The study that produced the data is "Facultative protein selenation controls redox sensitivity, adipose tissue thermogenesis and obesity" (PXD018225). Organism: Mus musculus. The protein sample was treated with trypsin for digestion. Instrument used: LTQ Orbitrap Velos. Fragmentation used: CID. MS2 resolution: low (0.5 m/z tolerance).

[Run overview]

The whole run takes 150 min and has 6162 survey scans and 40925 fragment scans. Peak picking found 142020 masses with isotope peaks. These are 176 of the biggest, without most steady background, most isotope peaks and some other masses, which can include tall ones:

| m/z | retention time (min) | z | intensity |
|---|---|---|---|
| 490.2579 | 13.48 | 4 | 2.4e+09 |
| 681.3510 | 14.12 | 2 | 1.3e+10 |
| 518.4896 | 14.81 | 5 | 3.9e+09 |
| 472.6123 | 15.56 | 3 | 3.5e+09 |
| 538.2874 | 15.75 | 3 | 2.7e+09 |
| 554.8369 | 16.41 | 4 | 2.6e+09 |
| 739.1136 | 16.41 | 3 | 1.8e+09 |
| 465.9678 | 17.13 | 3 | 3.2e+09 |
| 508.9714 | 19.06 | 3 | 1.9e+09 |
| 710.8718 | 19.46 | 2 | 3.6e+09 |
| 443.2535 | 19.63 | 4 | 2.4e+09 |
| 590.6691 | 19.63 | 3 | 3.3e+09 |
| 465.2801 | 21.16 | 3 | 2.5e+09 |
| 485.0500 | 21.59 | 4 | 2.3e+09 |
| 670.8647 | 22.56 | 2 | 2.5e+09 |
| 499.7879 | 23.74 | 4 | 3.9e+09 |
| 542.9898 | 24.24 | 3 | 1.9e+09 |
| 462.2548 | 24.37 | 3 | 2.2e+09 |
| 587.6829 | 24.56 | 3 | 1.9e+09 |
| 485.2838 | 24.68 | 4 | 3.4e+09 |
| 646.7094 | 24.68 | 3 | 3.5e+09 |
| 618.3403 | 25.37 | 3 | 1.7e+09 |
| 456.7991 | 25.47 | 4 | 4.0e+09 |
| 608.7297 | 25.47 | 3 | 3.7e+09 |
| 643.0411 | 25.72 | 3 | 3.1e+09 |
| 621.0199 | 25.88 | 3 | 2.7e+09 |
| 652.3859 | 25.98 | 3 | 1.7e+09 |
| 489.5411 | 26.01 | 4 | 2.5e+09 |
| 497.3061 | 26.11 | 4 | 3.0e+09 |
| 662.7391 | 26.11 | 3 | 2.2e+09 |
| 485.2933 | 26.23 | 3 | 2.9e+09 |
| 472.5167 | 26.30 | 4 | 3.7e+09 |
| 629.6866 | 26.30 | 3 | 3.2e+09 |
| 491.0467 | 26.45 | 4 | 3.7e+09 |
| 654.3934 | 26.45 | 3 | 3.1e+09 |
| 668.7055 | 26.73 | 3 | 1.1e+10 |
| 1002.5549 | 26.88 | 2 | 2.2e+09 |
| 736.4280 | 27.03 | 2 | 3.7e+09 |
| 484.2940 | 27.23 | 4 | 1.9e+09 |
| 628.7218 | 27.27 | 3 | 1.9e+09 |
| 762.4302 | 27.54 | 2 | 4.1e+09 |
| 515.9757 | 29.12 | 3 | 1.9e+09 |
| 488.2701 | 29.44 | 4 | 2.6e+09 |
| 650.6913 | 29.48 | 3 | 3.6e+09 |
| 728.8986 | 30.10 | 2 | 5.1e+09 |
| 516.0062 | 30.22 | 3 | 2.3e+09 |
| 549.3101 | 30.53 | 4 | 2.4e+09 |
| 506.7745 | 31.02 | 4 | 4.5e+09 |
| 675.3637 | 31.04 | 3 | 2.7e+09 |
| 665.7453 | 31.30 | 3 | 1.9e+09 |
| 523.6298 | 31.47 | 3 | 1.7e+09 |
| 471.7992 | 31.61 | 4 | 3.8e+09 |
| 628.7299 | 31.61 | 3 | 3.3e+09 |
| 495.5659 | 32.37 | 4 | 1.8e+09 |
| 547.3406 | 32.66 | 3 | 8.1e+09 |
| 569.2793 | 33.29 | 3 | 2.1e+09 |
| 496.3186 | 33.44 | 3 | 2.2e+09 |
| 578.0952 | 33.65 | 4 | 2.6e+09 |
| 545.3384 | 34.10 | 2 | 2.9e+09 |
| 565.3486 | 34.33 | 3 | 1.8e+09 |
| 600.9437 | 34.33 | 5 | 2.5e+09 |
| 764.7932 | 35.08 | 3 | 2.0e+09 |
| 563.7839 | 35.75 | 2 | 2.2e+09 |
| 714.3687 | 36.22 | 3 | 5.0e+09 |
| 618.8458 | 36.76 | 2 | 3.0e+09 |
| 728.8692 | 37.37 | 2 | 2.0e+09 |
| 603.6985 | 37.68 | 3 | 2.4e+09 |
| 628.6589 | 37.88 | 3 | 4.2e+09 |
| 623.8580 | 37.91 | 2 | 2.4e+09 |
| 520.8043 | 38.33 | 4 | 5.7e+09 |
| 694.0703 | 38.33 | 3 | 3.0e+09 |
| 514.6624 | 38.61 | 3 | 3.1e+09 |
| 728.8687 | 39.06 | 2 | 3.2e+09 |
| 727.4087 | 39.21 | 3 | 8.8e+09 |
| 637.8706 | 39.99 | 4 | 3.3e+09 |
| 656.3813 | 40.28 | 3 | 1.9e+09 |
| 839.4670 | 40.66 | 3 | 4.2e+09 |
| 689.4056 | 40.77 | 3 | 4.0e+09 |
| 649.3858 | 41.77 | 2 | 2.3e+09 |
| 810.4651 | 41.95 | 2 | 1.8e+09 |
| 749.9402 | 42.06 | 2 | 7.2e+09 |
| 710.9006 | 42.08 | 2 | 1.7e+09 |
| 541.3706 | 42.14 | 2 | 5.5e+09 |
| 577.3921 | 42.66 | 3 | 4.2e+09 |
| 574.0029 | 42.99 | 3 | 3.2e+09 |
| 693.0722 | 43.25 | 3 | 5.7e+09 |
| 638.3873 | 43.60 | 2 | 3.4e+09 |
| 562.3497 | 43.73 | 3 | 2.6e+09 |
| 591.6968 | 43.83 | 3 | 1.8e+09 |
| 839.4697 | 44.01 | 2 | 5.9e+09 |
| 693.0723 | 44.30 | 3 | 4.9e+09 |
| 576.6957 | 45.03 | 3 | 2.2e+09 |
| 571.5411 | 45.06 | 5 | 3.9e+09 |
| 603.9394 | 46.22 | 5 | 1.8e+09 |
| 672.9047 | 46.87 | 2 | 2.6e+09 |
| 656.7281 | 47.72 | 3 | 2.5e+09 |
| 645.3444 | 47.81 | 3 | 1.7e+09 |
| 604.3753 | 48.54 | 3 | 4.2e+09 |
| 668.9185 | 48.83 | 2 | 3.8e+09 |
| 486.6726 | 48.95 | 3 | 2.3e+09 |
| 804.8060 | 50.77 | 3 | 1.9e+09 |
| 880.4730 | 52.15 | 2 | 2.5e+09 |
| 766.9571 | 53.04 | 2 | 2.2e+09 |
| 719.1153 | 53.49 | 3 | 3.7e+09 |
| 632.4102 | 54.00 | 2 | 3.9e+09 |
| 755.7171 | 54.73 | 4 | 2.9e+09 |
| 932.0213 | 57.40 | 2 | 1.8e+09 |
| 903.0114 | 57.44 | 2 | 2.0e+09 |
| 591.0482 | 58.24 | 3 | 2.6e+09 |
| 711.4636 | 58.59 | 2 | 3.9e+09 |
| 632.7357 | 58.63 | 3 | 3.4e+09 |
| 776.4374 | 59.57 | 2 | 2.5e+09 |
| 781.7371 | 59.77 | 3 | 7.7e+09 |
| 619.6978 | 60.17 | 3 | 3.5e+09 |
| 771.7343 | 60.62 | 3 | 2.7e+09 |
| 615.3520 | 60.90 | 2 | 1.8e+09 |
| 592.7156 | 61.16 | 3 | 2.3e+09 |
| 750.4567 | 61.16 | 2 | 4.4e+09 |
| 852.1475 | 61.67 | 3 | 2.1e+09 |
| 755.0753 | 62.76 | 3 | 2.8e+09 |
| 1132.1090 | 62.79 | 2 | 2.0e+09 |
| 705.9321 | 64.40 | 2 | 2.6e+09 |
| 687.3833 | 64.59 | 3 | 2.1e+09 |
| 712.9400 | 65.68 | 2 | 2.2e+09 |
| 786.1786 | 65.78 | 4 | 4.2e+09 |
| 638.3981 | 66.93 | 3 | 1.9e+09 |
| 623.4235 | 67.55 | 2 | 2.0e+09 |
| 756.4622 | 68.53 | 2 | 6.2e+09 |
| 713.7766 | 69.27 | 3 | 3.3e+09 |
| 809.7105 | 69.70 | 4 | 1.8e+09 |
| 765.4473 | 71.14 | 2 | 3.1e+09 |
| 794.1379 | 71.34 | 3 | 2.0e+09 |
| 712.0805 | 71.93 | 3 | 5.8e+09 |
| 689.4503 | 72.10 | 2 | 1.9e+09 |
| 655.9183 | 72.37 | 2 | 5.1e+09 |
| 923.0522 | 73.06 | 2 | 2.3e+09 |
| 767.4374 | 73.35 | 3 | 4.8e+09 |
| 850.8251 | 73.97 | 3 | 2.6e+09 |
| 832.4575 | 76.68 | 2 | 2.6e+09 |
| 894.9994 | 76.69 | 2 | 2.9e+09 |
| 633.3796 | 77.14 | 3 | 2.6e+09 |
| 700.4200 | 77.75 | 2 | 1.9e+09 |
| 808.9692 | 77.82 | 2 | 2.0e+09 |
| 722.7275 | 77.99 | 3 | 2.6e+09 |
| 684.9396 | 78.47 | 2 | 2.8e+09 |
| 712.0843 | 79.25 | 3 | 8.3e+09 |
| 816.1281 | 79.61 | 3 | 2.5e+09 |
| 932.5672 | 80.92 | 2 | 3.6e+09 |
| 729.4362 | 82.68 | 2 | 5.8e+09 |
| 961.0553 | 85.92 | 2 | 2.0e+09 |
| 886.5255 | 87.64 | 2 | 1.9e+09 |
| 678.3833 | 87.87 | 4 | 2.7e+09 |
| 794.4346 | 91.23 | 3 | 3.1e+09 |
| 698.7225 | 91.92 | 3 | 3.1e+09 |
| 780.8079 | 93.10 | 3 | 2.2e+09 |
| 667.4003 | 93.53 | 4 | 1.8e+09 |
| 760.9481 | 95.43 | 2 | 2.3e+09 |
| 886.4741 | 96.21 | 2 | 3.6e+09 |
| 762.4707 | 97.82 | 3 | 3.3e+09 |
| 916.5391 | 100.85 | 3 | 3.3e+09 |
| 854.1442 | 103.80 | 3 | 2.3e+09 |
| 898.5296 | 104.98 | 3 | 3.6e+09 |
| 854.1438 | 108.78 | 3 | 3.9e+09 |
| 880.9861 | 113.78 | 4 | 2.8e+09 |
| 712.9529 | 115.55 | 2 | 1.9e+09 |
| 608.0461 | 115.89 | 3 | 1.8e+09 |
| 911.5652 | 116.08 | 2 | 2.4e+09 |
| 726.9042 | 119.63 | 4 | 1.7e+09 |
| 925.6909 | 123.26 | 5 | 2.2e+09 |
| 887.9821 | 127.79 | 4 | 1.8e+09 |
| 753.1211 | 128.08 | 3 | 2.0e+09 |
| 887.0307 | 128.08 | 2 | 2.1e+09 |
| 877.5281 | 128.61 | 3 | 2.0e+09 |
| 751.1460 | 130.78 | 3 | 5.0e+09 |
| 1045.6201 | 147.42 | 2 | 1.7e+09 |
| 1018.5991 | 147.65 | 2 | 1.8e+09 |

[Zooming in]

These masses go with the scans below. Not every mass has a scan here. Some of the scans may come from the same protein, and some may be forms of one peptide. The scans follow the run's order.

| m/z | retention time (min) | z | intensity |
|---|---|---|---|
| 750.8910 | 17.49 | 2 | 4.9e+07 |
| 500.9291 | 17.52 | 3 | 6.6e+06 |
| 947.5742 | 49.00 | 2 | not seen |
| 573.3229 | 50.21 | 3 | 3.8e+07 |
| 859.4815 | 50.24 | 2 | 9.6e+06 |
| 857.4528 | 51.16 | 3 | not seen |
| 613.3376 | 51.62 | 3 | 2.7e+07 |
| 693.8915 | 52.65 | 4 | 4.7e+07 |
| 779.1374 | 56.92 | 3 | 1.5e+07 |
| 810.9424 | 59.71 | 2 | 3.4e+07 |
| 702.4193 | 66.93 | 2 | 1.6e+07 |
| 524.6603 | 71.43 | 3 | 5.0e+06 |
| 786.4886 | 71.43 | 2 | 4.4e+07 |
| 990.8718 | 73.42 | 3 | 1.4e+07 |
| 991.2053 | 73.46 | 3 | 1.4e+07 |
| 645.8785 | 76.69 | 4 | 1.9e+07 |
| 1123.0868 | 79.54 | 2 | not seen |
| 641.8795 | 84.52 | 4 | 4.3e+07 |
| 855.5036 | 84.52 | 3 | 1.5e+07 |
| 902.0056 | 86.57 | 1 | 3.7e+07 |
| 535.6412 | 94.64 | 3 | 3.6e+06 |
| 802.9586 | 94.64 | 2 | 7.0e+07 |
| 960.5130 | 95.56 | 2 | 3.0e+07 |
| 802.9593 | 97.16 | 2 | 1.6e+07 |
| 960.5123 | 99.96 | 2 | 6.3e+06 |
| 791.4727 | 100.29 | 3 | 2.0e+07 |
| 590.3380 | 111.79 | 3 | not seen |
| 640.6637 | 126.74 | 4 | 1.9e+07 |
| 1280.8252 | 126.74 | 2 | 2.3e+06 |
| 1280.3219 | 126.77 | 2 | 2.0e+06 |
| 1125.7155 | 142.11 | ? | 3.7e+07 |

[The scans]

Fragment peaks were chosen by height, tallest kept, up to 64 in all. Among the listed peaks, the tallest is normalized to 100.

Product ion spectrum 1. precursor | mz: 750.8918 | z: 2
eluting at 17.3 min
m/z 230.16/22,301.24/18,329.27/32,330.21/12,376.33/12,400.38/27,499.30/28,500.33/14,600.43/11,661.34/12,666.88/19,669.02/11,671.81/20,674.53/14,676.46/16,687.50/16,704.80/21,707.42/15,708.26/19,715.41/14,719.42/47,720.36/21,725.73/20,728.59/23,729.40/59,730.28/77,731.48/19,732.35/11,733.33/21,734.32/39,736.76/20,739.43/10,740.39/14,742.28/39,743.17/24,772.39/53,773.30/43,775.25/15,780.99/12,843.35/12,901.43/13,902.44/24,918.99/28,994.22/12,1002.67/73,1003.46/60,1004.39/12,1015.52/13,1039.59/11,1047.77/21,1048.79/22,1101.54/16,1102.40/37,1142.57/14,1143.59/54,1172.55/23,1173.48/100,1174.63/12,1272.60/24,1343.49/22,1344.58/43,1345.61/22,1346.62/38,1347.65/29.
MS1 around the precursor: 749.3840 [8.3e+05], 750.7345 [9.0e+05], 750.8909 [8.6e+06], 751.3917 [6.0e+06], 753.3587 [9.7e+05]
Ranking:
* [TMT6plex]-VAVTEGC[Nethylmaleimide]QPSR: 99%
From: Filamin-B (Flnb, Q80X90)
Ions assigned: a1 = 301.24, b1 = 329.27, b2 = 400.38, b3 = 499.30, b4 = 600.43, y5 = 715.41, b5 = 729.40, parent-H2O²⁺ = 742.28, y6 = 772.39, y7 = 901.43, y8 = 1002.67, y9 = 1101.54, b8 = 1142.57, y10 = 1172.55

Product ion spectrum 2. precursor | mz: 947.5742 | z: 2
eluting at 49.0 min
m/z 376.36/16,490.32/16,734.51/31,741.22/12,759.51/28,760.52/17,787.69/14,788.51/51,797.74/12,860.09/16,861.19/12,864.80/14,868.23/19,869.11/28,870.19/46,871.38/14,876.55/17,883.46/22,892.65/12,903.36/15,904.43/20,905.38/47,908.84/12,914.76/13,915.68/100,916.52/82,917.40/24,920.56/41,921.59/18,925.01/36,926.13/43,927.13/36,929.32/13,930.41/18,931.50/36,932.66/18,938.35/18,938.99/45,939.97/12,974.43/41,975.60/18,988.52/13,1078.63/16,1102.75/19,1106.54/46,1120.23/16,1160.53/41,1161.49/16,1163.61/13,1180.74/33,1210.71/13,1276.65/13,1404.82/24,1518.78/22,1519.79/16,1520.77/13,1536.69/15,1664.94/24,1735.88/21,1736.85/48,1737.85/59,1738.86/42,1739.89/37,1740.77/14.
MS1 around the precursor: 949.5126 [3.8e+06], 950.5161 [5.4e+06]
Ranking:
* [TMT6plex]-FK[TMT6plex]WWGLQNK[TMT6plex]: 99%
From: Phosphatidylinositol transfer protein alpha isoform (Pitpna, P53810)
Ions assigned: y1 = 376.36, y2 = 490.32, b2 = 734.51, y8²⁺ = 759.51, y5 = 788.51, a3 = 892.65, b3 = 920.56, b3 isotope = 921.59, parent-H2O²⁺ = 938.99, y6 = 974.43, y6 isotope = 975.60, a4 = 1078.63, b4 = 1106.54, y7 = 1160.53, y7 isotope = 1161.49, b5 = 1163.61, b6 = 1276.65, b7 = 1404.82, b8 = 1518.78, b8 isotope = 1519.79

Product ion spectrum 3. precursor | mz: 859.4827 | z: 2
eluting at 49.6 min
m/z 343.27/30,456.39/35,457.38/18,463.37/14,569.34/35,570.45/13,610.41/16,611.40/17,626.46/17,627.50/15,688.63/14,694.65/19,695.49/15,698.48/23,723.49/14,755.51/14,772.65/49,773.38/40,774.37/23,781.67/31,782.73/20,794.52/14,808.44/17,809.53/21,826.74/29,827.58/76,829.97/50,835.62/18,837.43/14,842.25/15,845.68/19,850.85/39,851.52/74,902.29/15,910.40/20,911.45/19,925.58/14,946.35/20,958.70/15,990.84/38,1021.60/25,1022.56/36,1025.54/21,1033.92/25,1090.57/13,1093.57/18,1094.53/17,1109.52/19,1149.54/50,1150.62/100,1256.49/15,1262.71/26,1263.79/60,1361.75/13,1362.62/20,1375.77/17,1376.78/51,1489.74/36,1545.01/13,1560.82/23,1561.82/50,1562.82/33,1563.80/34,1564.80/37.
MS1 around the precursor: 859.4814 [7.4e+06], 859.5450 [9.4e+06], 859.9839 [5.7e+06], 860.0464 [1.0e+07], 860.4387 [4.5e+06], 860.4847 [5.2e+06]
Ranking:
* [TMT6plex]-GFFLNHYFSK[TMT6plex]: 90%
From: Prostaglandin reductase-3 (Ptgr3, Q8BGC4)
Ions assigned: y2 = 463.37, y7²⁺ = 569.34, y3 = 610.41, b4 = 694.65, y4-H2O = 755.51, y4 = 773.38, y4 isotope = 774.37, b5 = 808.44, parent-H2O²⁺ = 850.85, y5 = 910.40, b7-H2O = 1090.57

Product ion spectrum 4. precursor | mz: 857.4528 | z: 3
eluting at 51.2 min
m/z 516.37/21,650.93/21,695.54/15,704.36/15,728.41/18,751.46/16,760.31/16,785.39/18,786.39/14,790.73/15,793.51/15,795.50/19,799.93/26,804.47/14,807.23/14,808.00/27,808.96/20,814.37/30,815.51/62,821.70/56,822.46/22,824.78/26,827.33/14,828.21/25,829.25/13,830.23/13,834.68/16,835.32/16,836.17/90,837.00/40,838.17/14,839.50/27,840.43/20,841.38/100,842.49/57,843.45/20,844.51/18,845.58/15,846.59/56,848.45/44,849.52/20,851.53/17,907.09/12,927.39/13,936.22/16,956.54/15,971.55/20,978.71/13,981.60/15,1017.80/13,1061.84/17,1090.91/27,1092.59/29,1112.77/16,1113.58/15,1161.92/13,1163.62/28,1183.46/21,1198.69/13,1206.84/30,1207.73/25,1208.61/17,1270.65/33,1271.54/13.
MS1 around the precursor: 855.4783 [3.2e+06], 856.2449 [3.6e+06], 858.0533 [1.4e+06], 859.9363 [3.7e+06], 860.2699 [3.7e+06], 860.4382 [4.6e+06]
Ranking:
* [TMT6plex]-ASGAVGLSYGAHSNLC[Nethylmaleimide]VNQIVR: 99%
From: Isovaleryl-CoA dehydrogenase, mitochondrial (Ivd, Q9JHI5)
Ions assigned: b4 = 516.37, b12²⁺ = 650.93, y11²⁺ = 704.36, y6 = 728.41, b14²⁺ = 751.46, b7 = 785.39, b15²⁺ = 808.00, parent-H2O³⁺ = 851.53, y7 = 956.54, b17²⁺ = 971.55, y17²⁺ = 978.71, b10 or b19²⁺ = 1092.59, b11 = 1163.62, b21²⁺ = 1198.69, y10 = 1270.65, y10 isotope = 1271.54

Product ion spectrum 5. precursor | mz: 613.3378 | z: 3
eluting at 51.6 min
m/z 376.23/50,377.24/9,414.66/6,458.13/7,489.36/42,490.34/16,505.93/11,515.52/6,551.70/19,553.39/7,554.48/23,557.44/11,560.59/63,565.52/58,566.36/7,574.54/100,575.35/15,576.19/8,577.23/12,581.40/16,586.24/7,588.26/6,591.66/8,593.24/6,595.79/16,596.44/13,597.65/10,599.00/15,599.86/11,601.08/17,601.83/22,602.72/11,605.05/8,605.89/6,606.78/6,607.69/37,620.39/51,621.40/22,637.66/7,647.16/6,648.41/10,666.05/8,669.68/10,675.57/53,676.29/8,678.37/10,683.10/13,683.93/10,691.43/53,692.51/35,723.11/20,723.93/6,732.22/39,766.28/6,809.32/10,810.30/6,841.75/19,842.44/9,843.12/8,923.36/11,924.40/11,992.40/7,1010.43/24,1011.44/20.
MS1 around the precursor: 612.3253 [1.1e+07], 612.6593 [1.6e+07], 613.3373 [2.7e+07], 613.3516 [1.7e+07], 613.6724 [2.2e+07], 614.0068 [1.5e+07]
Ranking:
* [TMT6plex]-MFGLMNSHAMLK[TMT6plex]: 99%
From: Basement membrane-specific heparan sulfate proteoglycan core protein (Hspg2, E9PZ16)
Ions assigned: y1 = 376.23, y1 isotope = 377.24, y2 = 489.36, y2 isotope = 490.34, b7²⁺ = 505.93, y7²⁺ = 515.52, b8²⁺ = 574.54, parent-H2O³⁺ = 607.69, y3 = 620.39, y3 isotope = 621.40, y10²⁺ = 666.05, b10²⁺ = 675.57, b4 = 678.37, y4 = 691.43, b11²⁺ = 732.22, b5 = 809.32, b5 isotope = 810.30, b6 = 923.36, b7 = 1010.43

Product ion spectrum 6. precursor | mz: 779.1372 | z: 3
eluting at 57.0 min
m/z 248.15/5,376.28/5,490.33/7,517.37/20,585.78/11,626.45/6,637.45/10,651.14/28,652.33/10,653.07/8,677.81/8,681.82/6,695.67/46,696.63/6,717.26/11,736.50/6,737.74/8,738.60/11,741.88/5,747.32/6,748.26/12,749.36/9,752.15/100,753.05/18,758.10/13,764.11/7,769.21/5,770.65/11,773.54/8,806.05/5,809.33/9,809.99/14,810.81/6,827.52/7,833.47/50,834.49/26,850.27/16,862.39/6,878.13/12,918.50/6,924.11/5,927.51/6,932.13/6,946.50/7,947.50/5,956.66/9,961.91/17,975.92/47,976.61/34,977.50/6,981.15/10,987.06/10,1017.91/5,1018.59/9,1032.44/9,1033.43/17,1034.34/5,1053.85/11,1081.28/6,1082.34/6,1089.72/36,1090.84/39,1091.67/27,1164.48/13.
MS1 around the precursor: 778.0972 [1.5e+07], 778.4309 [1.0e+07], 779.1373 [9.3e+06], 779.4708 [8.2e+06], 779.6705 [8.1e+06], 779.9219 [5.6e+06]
Ranking:
* [TMT6plex]-ALSSESVEK[TMT6plex]LPVFNK[TMT6plex]: 99%
From: [Pyruvate dehydrogenase (acetyl-transferring)] kinase isozyme 4, mitochondrial (Pdk4, O70571)
Ions assigned: y1 = 376.28, y2 = 490.33, y3 = 637.45, b9²⁺ = 695.67, b5 or y8²⁺ = 717.26, y4 = 736.50, b10²⁺ = 752.15, y10²⁺ = 809.99, y5 = 833.47, y5 isotope = 834.49, b12²⁺ = 850.27, y6 = 946.50, y6 isotope = 947.50, y13²⁺ = 961.91, y14²⁺ = 1018.59, b8 = 1032.44

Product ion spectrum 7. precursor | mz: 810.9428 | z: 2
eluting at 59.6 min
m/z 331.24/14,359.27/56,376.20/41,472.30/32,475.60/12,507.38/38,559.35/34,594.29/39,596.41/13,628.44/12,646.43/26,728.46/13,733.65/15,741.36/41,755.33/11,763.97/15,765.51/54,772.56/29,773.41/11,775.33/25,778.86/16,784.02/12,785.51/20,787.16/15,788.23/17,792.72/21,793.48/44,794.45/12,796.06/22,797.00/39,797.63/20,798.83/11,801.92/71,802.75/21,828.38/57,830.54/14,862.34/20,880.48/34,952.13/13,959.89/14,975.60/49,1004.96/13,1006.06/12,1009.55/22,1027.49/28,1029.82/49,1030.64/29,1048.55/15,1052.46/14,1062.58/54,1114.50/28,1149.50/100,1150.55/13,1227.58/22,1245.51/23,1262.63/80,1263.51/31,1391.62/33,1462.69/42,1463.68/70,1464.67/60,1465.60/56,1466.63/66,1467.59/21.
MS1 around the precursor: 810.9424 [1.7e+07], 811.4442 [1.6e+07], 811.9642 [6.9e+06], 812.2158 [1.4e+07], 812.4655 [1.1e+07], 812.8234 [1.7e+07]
Ranking:
* [TMT6plex]-ELSSFSFSMK[TMT6plex]: 99%
From: Rho GTPase-activating protein 7 (Dlc1, E9PXD2)
Ions assigned: a1 = 331.24, b1 = 359.27, y1 = 376.20, b2 = 472.30, y2 = 507.38, b3 = 559.35, y3 = 594.29, b4-H2O = 628.44, b4 = 646.43, y4 = 741.36, b5-H2O = 775.33, b5 = 793.48, b5 isotope = 794.45, parent-H2O²⁺ = 801.92, y5 = 828.38, b6-H2O = 862.34, b6 = 880.48, y6 = 975.60, b7-H2O = 1009.55, b7 = 1027.49, y7 = 1062.58, b8 = 1114.50, y8 = 1149.50, y8 isotope = 1150.55, b9-H2O = 1227.58, b9 = 1245.51, y9 = 1262.63, y9 isotope = 1263.51

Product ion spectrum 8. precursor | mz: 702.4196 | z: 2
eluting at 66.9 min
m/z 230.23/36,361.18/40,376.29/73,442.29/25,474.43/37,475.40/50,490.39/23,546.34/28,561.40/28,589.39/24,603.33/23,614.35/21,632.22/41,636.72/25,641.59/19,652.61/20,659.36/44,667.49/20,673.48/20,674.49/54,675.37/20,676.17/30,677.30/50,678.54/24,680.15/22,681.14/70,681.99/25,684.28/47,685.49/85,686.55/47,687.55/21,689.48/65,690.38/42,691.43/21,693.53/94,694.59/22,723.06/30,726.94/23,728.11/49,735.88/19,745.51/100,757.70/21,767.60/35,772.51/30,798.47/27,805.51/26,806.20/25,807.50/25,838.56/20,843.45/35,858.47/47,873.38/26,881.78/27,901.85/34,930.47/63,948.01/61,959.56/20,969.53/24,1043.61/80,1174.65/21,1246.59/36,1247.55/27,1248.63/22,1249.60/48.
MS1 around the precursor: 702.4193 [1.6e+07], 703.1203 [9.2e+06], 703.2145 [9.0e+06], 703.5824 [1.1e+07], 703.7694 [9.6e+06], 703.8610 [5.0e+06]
Ranking:
* [TMT6plex]-MLSAILTGVNR: 99%
From: CCAAT/enhancer-binding protein zeta (Cebpz, P53569)
Ions assigned: b1 = 361.18, y5 = 546.34, b3 = 561.40, b4-H2O = 614.35, b4 = 632.22, y6 = 659.36, parent-H2O²⁺ = 693.53, b5 = 745.51, y7 = 772.51, y8 = 843.45, b6 = 858.47, y9 = 930.47, b7 = 959.56, y10 = 1043.61

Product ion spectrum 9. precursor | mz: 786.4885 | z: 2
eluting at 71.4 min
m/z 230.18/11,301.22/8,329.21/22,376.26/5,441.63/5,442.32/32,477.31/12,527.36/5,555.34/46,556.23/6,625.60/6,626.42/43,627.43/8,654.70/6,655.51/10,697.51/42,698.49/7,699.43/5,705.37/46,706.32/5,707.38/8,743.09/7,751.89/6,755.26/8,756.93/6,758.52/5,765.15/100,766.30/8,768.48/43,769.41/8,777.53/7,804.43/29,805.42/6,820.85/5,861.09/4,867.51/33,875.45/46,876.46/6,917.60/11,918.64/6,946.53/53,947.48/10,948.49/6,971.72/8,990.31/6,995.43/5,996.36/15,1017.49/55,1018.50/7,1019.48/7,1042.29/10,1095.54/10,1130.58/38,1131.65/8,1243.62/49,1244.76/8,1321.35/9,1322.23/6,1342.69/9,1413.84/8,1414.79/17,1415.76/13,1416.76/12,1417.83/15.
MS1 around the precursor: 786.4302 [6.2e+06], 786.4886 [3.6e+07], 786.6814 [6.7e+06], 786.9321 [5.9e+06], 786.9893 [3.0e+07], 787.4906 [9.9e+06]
Ranking:
* [TMT6plex]-VLLAAAVC[Nethylmaleimide]TK[TMT6plex]: 99%
From: Coatomer subunit delta (Arcn1, Q5XJY5)
Ions assigned: a1 = 301.22, b1 = 329.21, y1 = 376.26, b2 = 442.32, y2 = 477.31, a3 = 527.36, b3 = 555.34, b3 isotope = 556.23, b4 = 626.42, b4 isotope = 627.43, b5 = 697.51, b5 isotope = 698.49, y3 = 705.37, y3 isotope = 706.32, b6 = 768.48, b6 isotope = 769.41, parent-H2O²⁺ = 777.53, y4 = 804.43, y4 isotope = 805.42, b7 = 867.51, y5 = 875.45, y5 isotope = 876.46, y6 = 946.53, y6 isotope = 947.48, y7 = 1017.49, y7 isotope = 1018.50, b8 = 1095.54, y8 = 1130.58, y8 isotope = 1131.65, y9 = 1243.62, y9 isotope = 1244.76

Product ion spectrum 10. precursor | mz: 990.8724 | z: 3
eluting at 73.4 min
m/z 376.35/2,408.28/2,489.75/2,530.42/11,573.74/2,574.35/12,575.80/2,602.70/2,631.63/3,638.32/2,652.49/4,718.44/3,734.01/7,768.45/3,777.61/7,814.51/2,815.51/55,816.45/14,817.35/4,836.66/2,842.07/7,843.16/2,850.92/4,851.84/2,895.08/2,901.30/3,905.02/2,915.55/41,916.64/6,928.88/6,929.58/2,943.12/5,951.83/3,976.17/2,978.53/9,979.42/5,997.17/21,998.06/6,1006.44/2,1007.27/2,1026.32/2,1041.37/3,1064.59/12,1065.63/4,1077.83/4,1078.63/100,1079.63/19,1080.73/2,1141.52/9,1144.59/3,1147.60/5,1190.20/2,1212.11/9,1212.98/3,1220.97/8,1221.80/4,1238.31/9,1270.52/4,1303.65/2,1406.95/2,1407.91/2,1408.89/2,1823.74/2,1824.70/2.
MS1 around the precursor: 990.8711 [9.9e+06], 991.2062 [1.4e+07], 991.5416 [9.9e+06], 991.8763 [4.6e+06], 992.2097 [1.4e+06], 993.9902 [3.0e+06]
Ranking:
* [TMT6plex]-QK[TMT6plex]GFLDGVYSFEYYPSTPGK[TMT6plex]: 99%
From: Filamin-B (Flnb, Q80X90)
Ions assigned: y3 = 530.42, b6²⁺ = 574.35, b8²⁺ = 652.49, y5 = 718.44, b9²⁺ = 734.01, b10-H2O²⁺ = 768.45, b10²⁺ = 777.61, y6 = 815.51, y6 isotope = 816.45, b11-H2O²⁺ = 842.07, b11²⁺ = 850.92, b12²⁺ = 915.55, y7 = 978.53, y7 isotope = 979.42, b13²⁺ = 997.17, b14²⁺ = 1078.63, y8 = 1141.52, b6 = 1147.60, b17-H2O²⁺ = 1212.11, b17²⁺ = 1220.97, y9 = 1270.52, b8 = 1303.65

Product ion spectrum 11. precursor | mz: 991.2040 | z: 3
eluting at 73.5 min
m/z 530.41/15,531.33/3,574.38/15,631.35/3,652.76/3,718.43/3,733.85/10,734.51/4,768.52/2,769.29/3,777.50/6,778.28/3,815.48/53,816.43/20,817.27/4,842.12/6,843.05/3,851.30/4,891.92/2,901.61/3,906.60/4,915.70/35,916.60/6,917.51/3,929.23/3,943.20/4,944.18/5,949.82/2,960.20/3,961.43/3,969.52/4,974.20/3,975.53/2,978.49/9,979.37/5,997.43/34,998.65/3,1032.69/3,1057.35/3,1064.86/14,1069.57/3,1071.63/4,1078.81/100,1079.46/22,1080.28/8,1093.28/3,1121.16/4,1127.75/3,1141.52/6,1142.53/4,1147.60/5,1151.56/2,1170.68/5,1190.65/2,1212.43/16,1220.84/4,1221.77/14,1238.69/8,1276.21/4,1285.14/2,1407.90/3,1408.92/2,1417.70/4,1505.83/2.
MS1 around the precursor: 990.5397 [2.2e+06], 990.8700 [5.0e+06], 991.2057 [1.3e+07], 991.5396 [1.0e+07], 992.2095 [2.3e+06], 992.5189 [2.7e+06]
Ranking:
* [TMT6plex]-QK[TMT6plex]GFLDGVYSFEYYPSTPGK[TMT6plex] selected as M+1: 99%
From: Filamin-B (Flnb, Q80X90)
Ions assigned: y3 = 530.41, y3 isotope = 531.33, b6²⁺ = 574.38, y4 = 631.35, y5 = 718.43, b9²⁺ = 733.85, b10²⁺ = 777.50, y6 = 815.48, y6 isotope = 816.43, b4-H2O = 901.61, b12²⁺ = 915.70, y7 = 978.49, y7 isotope = 979.37, b13²⁺ = 997.43, b5 = 1032.69, b14²⁺ = 1078.81, y8 = 1141.52, y8 isotope = 1142.53, b6 = 1147.60, b16²⁺ = 1170.68, b17-H2O²⁺ or b17-NH3²⁺ = 1212.43, y10 = 1417.70

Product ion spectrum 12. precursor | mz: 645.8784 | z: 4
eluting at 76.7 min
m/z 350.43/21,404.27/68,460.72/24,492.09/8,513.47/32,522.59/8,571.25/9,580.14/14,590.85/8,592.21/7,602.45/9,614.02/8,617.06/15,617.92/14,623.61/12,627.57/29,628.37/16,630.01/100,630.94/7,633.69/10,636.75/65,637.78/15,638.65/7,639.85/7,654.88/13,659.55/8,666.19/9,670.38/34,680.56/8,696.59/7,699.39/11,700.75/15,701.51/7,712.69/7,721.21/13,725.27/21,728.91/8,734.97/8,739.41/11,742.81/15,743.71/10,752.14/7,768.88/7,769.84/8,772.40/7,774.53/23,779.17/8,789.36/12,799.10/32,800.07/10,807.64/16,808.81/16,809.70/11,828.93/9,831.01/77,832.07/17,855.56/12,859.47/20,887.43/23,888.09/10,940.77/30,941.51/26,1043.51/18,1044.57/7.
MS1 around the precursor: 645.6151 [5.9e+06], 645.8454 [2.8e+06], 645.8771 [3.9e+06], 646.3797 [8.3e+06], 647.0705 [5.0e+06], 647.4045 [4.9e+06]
Ranking:
* [TMT6plex]-IVVEHIIM[Oxidation]K[TMT6plex]PSC[Nethylmaleimide]PLFVR: 99%
From: Transmembrane protein 33 (Tmem33, Q9CR67)
Ions assigned: b5²⁺ or y3-NH3 = 404.27, b6²⁺ = 460.72, a3 or b9³⁺ = 513.47, y8²⁺ = 522.59, b8²⁺ = 590.85, y12³⁺ = 592.21, b4 = 670.38, y9²⁺ = 700.75, y10²⁺ = 774.53, b5 = 807.64, y11²⁺ = 831.01, y6 = 859.47, y12²⁺ = 887.43, y8 = 1043.51, y8 isotope = 1044.57

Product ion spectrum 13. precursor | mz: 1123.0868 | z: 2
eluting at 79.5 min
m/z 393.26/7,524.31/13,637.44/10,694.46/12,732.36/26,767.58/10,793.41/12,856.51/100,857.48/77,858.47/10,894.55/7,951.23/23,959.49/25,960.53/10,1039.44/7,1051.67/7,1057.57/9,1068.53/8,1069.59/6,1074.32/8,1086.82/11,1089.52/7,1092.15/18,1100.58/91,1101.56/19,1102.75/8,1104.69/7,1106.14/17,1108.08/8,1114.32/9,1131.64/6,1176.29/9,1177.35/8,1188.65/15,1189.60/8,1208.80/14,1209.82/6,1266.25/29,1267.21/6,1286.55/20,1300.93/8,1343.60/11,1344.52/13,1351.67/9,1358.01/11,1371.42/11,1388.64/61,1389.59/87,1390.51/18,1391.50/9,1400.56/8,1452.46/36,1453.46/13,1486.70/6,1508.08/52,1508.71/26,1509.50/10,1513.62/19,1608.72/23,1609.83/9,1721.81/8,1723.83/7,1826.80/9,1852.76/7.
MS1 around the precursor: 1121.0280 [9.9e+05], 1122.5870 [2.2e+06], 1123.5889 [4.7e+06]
Ranking:
* [TMT6plex]-YMIGVTYGGDNIPLSPYR: 99%
From: Filamin-B (Flnb, Q80X90)
Ions assigned: b1 = 393.26, b2 = 524.31, b3 = 637.44, b4 = 694.46, y6 = 732.36, y14-H2O²⁺ = 767.58, b5 = 793.41, b6 = 894.55, y8 = 959.49, y8 isotope = 960.53, b7-H2O = 1039.44, b7 = 1057.57, parent-H2O²⁺ = 1114.32, y10 = 1131.64, y11 = 1188.65, y11 isotope = 1189.60, b10 = 1286.55, y12 = 1351.67, b11 = 1400.56, y13 = 1452.46, y13 isotope = 1453.46, b12 = 1513.62, y15 = 1608.72, y15 isotope = 1609.83, y16 = 1721.81, b14 = 1723.83, y17 = 1852.76

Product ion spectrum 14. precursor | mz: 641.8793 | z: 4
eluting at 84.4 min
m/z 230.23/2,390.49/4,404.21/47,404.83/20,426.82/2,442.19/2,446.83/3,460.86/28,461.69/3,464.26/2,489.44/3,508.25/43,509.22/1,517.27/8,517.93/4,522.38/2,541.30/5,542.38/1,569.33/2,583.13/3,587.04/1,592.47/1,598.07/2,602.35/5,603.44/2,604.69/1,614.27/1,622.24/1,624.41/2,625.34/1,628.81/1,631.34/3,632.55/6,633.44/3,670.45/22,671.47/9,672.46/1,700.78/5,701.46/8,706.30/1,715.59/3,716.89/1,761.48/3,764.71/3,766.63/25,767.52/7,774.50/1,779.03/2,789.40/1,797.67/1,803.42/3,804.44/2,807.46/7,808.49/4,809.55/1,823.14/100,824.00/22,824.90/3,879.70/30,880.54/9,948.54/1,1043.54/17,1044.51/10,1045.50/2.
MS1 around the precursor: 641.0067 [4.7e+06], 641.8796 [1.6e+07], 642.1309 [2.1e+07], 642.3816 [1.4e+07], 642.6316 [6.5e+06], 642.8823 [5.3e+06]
Compared with scan 12, the neutral mass is about 16.00 Da lighter. Recurring here: that scan's b4, b5, b6²⁺, y8 and y8²⁺. Shifted by that mass, divided by the ion's charge: that scan's b8²⁺ to 583.13, y10²⁺ to 766.63, y11²⁺ to 823.14, y12²⁺ to 879.70.
Ranking:
* [TMT6plex]-IVVEHIIMK[TMT6plex]PSC[Nethylmaleimide]PLFVR: 99%
From: Transmembrane protein 33 (Tmem33, Q9CR67)
Ions assigned: b5²⁺ or y3-NH3 = 404.21, b6²⁺ = 460.86, b9³⁺ = 508.25, y8²⁺ = 522.38, b3 = 541.30, b3 isotope = 542.38, b8²⁺ = 583.13, y5 = 631.34, b4 = 670.45, b4 isotope = 671.47, b9²⁺ = 761.48, y10²⁺ = 766.63, b5 = 807.46, b5 isotope = 808.49, y11²⁺ = 823.14, y12²⁺ = 879.70, y8 = 1043.54, y8 isotope = 1044.51

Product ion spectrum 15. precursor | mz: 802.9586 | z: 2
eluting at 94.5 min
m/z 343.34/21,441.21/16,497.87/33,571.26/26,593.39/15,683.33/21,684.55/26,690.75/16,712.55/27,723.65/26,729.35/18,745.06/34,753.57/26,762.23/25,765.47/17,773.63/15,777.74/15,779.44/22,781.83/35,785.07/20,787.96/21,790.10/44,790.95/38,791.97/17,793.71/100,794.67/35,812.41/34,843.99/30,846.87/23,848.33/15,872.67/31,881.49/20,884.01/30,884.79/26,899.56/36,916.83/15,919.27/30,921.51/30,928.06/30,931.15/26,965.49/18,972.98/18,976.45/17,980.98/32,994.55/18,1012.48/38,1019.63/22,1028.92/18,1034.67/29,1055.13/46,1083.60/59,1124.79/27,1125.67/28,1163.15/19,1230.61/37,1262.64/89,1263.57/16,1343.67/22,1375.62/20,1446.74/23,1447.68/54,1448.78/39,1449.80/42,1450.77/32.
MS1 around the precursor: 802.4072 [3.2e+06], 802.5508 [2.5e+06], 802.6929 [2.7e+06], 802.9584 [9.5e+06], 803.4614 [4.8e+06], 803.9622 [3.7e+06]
Ranking:
* [TMT6plex]-LC[Nethylmaleimide]LQSIAFISR: 99%
From: Transmembrane protein 33 (Tmem33, Q9CR67)
Ions assigned: b1 = 343.34, b2 = 571.26, y5 = 593.39, parent-H2O²⁺ = 793.71, b4 = 812.41, b5-H2O = 881.49, b5 = 899.56, y8 = 921.51, b6-H2O = 994.55, b6 = 1012.48, y9 = 1034.67, b7 = 1083.60, b8 = 1230.61, y10 = 1262.64, y10 isotope = 1263.57, b9 = 1343.67

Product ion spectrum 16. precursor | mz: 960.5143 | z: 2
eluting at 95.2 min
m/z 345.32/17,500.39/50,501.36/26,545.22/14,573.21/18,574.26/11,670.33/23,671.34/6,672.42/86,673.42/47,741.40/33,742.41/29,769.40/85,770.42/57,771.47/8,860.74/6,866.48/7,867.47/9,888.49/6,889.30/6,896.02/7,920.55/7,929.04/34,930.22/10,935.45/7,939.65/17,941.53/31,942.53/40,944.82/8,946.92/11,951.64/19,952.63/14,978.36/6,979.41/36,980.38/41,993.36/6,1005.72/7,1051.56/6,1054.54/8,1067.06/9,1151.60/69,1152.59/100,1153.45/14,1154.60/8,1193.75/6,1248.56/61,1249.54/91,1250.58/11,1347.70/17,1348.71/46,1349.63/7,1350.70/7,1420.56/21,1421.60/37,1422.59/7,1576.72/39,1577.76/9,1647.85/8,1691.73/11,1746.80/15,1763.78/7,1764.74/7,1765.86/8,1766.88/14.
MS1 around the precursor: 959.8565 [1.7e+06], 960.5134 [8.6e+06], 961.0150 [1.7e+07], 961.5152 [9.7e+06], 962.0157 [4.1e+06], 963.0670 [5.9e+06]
Ranking:
* [TMT6plex]-DC[Nethylmaleimide]PVPLPGDGDLLVR: 99%
From: Prostaglandin reductase-3 (Ptgr3, Q8BGC4)
Ions assigned: b1 = 345.32, y4 = 500.39, a2 = 545.22, b2 = 573.21, b3 = 670.33, b3 isotope = 671.34, y6 = 672.42, y6 isotope = 673.42, a4 = 741.40, b4 = 769.40, b5 = 866.48, y9 = 941.53, parent-H2O²⁺ = 951.64, b6 = 979.41, y10 = 1054.54, y11 = 1151.60, b9 = 1248.56, y13 = 1347.70, b11 = 1420.56

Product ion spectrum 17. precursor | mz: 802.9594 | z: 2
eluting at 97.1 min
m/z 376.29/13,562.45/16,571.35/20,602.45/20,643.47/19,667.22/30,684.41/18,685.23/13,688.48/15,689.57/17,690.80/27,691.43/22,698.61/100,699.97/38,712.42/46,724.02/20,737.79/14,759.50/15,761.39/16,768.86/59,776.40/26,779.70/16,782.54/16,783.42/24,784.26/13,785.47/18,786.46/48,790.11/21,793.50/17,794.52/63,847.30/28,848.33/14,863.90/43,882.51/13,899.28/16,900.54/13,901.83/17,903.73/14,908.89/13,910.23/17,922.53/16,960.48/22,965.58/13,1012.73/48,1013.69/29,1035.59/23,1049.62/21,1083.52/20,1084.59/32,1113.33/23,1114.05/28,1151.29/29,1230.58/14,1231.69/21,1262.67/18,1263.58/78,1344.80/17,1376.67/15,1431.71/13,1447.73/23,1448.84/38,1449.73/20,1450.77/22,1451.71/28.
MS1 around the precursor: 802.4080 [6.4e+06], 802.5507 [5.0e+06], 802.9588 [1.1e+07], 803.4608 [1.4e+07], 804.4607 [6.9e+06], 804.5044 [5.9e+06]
The same precursor as scan 15, but 3 min later. The peaks in common include scan 15's b2, b6, b7, b8 and y10.
Ranking:
* [TMT6plex]-LC[Nethylmaleimide]LQSIAFISR: 99%
From: Transmembrane protein 33 (Tmem33, Q9CR67)
Ions assigned: b2 = 571.35, b3 = 684.41, y6-H2O = 688.48, y7-NH3 = 776.40, y7 = 793.50, b5-NH3 = 882.51, b6 = 1012.73, b6 isotope = 1013.69, b7 = 1083.52, b8 = 1230.58, y10 = 1262.67

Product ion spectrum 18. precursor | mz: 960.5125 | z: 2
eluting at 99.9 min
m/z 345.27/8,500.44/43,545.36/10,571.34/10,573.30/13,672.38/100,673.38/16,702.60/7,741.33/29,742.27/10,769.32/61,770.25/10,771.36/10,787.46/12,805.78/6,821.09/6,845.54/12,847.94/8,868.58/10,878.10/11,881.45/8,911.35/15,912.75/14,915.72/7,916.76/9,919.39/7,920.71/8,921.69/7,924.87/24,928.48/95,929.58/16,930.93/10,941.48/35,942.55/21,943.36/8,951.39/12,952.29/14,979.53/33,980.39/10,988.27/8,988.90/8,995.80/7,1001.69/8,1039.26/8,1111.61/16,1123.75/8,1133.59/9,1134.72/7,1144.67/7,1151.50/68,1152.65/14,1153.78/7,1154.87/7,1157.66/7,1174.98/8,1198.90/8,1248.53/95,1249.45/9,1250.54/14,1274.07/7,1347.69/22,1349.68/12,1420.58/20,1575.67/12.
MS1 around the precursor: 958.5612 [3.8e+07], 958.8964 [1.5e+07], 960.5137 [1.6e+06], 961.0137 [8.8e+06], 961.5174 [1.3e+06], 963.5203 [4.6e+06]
The same precursor as scan 16, but 5 min later. Recurring here: that scan's b6, b9, b11, y4, y6, y9, y11 and y13.
Ranking:
* [TMT6plex]-DC[Nethylmaleimide]PVPLPGDGDLLVR: 99%
From: Prostaglandin reductase-3 (Ptgr3, Q8BGC4)
Ions assigned: b1 = 345.27, y4 = 500.44, a2 = 545.36, b2 = 573.30, y6 = 672.38, y6 isotope = 673.38, a4 = 741.33, b4 = 769.32, b4 isotope = 770.25, y7 = 787.46, y9 = 941.48, y9 isotope = 942.55, parent-NH3²⁺ = 952.29, b6 = 979.53, b6 isotope = 980.39, b8 = 1133.59, y11 = 1151.50, y11 isotope = 1152.65, b9 = 1248.53, b9 isotope = 1249.45, y12 = 1250.54, y13 = 1347.69, b11 = 1420.58, y14 = 1575.67

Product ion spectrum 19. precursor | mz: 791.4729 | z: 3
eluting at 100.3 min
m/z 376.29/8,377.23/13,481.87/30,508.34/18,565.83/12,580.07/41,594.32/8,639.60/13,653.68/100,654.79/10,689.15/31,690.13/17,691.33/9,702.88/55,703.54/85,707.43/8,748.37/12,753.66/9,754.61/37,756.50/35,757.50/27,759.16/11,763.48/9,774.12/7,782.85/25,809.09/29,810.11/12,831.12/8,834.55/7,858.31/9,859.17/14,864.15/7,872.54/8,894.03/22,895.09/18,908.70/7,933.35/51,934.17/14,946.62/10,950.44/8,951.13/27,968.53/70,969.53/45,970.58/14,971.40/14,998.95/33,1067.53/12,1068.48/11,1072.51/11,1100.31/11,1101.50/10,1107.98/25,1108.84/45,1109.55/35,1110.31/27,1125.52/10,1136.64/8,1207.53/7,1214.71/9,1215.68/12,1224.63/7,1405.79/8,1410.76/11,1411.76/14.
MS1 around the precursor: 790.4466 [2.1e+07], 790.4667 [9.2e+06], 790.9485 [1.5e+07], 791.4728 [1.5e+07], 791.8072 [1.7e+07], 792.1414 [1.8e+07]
Ranking:
* [TMT6plex]-FMPK[TMT6plex]PVFVPDVALIANR: 99%
From: Protein O-linked-mannose beta-1,4-N-acetylglucosaminyltransferase 2 (Pomgnt2, Q8BW41)
Ions assigned: b1 = 377.23, b4²⁺ = 481.87, b2 = 508.34, b6²⁺ = 580.07, b7²⁺ = 653.68, b8²⁺ = 702.88, y7 = 756.50, b10²⁺ = 809.09, b12²⁺ = 894.03, y15²⁺ = 933.35, y9 = 968.53, y9 isotope = 969.53, y16²⁺ = 998.95, y10 = 1067.53, y11 = 1214.71, y13 = 1410.76

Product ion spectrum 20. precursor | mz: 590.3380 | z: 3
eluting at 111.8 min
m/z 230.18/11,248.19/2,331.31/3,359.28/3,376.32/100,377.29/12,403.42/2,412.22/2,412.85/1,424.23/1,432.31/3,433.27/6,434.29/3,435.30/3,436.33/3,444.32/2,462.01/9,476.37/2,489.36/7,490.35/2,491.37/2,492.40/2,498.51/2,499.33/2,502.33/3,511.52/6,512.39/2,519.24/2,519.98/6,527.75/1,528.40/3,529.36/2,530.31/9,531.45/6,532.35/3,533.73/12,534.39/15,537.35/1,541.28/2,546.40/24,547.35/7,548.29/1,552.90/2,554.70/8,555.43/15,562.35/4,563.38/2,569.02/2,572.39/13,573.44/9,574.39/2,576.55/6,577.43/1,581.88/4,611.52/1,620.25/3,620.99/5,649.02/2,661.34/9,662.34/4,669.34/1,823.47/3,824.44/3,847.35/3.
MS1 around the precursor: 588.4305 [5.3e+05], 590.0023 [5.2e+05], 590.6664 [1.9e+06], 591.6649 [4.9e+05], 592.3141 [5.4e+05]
Ranking:
* [TMT6plex]-M[Oxidation]FDLAVDALATK[TMT6plex]: 70%
* something unlisted: 30%
From: Prostaglandin reductase-3 (Ptgr3, Q8BGC4), if the peptide is right
Ions assigned: y1 = 376.32, b6²⁺ = 462.01, y3-H2O = 530.31, y4 = 661.34, y4 isotope = 662.34, b5 = 823.47

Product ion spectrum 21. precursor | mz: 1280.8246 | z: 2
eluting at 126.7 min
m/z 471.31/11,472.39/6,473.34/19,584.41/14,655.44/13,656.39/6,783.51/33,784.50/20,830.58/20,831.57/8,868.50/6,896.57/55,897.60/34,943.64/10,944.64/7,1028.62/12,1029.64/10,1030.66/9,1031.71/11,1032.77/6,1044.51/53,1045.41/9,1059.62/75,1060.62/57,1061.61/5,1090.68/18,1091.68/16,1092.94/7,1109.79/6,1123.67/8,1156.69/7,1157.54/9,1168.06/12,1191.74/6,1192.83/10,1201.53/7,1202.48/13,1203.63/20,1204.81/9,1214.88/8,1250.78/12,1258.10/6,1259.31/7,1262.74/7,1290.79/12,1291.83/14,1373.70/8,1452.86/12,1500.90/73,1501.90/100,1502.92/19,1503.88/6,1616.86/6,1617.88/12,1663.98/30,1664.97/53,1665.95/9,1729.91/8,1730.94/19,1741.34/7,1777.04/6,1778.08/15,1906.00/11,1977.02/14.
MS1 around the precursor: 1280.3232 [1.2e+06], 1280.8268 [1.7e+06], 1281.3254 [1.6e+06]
Ranking:
* [TMT6plex]-LQIAQLYPISIFIK[TMT6plex]PK[TMT6plex] selected as M+1: 98%
From: Disks large homolog 1 (Dlg1, Q811D0)
Ions assigned: b2 = 471.31, y2 = 473.34, b3 = 584.41, b4 = 655.44, b4 isotope = 656.39, b5 = 783.51, b5 isotope = 784.50, y3 = 830.58, y3 isotope = 831.57, a6 = 868.50, b6 = 896.57, b6 isotope = 897.60, y4 = 943.64, y4 isotope = 944.64, a7 = 1031.71, b7 = 1059.62, b7 isotope = 1060.62, y5 = 1090.68, y5 isotope = 1091.68, b8 = 1156.69, y7 = 1290.79, b11-NH3 = 1452.86, y9 = 1500.90, b12 = 1616.86, y10 = 1663.98, b13 = 1729.91, y11 = 1777.04

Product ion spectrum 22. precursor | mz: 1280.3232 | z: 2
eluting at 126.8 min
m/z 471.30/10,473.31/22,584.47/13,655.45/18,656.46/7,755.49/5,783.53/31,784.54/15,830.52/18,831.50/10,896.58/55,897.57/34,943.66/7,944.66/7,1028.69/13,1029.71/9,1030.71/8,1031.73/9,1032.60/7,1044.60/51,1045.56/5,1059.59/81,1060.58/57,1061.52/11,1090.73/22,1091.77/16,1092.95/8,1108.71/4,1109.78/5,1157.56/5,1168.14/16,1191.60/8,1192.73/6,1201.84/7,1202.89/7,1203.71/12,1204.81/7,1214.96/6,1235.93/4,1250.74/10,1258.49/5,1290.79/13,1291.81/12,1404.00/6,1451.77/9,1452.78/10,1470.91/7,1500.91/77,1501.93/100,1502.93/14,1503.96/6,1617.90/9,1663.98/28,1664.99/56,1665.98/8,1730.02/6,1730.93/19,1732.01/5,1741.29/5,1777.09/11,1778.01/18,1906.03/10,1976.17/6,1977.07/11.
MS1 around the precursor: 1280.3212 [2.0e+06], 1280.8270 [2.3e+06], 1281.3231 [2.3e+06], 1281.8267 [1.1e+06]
Ranking:
* [TMT6plex]-LQIAQLYPISIFIK[TMT6plex]PK[TMT6plex]: 99%
From: Disks large homolog 1 (Dlg1, Q811D0)
Ions assigned: b2 = 471.30, y2 = 473.31, b3 = 584.47, b4 = 655.45, b4 isotope = 656.46, a5 = 755.49, b5 = 783.53, b5 isotope = 784.54, y3 = 830.52, y3 isotope = 831.50, b6 = 896.58, b6 isotope = 897.57, y4 = 943.66, a7 = 1031.73, b7 = 1059.59, b7 isotope = 1060.58, y5 = 1090.73, y5 isotope = 1091.77, y6 = 1203.71, y6 isotope = 1204.81, y7 = 1290.79, y7 isotope = 1291.81, y8 = 1404.00, b11-H2O = 1451.77, b11-NH3 = 1452.78, y9 = 1500.91, y10 = 1663.98, b13 = 1730.02, y11 = 1777.09, y13 = 1976.17

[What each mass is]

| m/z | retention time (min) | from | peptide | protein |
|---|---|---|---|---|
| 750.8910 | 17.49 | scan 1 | [TMT6plex]-VAVTEGC[Nethylmaleimide]QPSR | Flnb |
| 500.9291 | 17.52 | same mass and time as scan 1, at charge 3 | [TMT6plex]-VAVTEGC[Nethylmaleimide]QPSR | Flnb |
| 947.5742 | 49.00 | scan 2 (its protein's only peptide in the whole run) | [TMT6plex]-FK[TMT6plex]WWGLQNK[TMT6plex] | Pitpna (rests on one peptide) |
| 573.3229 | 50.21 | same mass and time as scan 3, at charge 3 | [TMT6plex]-GFFLNHYFSK[TMT6plex] | Ptgr3 |
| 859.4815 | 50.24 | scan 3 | [TMT6plex]-GFFLNHYFSK[TMT6plex] | Ptgr3 |
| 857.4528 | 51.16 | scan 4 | [TMT6plex]-ASGAVGLSYGAHSNLC[Nethylmaleimide]VNQIVR | Ivd |
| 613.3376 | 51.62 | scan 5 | [TMT6plex]-MFGLMNSHAMLK[TMT6plex] | Hspg2 |
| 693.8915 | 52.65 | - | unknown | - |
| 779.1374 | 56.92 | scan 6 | [TMT6plex]-ALSSESVEK[TMT6plex]LPVFNK[TMT6plex] | Pdk4 |
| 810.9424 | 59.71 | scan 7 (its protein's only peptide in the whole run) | [TMT6plex]-ELSSFSFSMK[TMT6plex] | Dlc1 (rests on one peptide) |
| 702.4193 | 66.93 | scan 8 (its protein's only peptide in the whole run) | [TMT6plex]-MLSAILTGVNR | Cebpz (rests on one peptide) |
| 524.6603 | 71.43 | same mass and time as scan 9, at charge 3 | [TMT6plex]-VLLAAAVC[Nethylmaleimide]TK[TMT6plex] | Arcn1 |
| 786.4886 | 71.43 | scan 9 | [TMT6plex]-VLLAAAVC[Nethylmaleimide]TK[TMT6plex] | Arcn1 |
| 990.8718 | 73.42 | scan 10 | [TMT6plex]-QK[TMT6plex]GFLDGVYSFEYYPSTPGK[TMT6plex] | Flnb |
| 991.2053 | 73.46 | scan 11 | [TMT6plex]-QK[TMT6plex]GFLDGVYSFEYYPSTPGK[TMT6plex] selected as M+1 | Flnb |
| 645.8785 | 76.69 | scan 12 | [TMT6plex]-IVVEHIIM[Oxidation]K[TMT6plex]PSC[Nethylmaleimide]PLFVR | Tmem33 |
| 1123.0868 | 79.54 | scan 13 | [TMT6plex]-YMIGVTYGGDNIPLSPYR | Flnb |
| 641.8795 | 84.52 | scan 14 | [TMT6plex]-IVVEHIIMK[TMT6plex]PSC[Nethylmaleimide]PLFVR | Tmem33 |
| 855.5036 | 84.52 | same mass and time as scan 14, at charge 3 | [TMT6plex]-IVVEHIIMK[TMT6plex]PSC[Nethylmaleimide]PLFVR | Tmem33 |
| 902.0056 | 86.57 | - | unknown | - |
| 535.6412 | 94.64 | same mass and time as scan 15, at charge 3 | [TMT6plex]-LC[Nethylmaleimide]LQSIAFISR | Tmem33 |
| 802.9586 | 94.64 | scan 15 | [TMT6plex]-LC[Nethylmaleimide]LQSIAFISR | Tmem33 |
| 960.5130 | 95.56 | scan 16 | [TMT6plex]-DC[Nethylmaleimide]PVPLPGDGDLLVR | Ptgr3 |
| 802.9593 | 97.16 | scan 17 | [TMT6plex]-LC[Nethylmaleimide]LQSIAFISR | Tmem33 |
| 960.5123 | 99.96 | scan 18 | [TMT6plex]-DC[Nethylmaleimide]PVPLPGDGDLLVR | Ptgr3 |
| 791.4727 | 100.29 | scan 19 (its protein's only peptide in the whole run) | [TMT6plex]-FMPK[TMT6plex]PVFVPDVALIANR | Pomgnt2 (rests on one peptide) |
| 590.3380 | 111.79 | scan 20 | [TMT6plex]-M[Oxidation]FDLAVDALATK[TMT6plex] (uncertain) | Ptgr3, if the peptide is right |
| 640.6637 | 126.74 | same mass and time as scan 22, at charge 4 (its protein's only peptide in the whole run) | [TMT6plex]-LQIAQLYPISIFIK[TMT6plex]PK[TMT6plex] | Dlg1 (rests on one peptide) |
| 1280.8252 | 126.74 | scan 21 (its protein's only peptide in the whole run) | [TMT6plex]-LQIAQLYPISIFIK[TMT6plex]PK[TMT6plex] selected as M+1 | Dlg1 (rests on one peptide) |
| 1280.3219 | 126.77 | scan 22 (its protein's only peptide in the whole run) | [TMT6plex]-LQIAQLYPISIFIK[TMT6plex]PK[TMT6plex] | Dlg1 (rests on one peptide) |
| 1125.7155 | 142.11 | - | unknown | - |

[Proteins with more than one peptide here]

- Scans 1, 10, 11 and 13: 3 peptides of Filamin-B (Flnb, Q80X90). These scans cover residues 503-522, 1320-1330 and 1588-1605 of its 2602 residues.
- Scans 3, 16 and 18: 2 peptides of Prostaglandin reductase-3 (Ptgr3, Q8BGC4). These scans cover residues 54-68 and 302-311 of its 377 residues. Scan 20 may belong here too.
- Scans 12, 14, 15 and 17: 2 peptides of Transmembrane protein 33 (Tmem33, Q9CR67). These scans cover residues 213-229 and 231-241 of its 247 residues.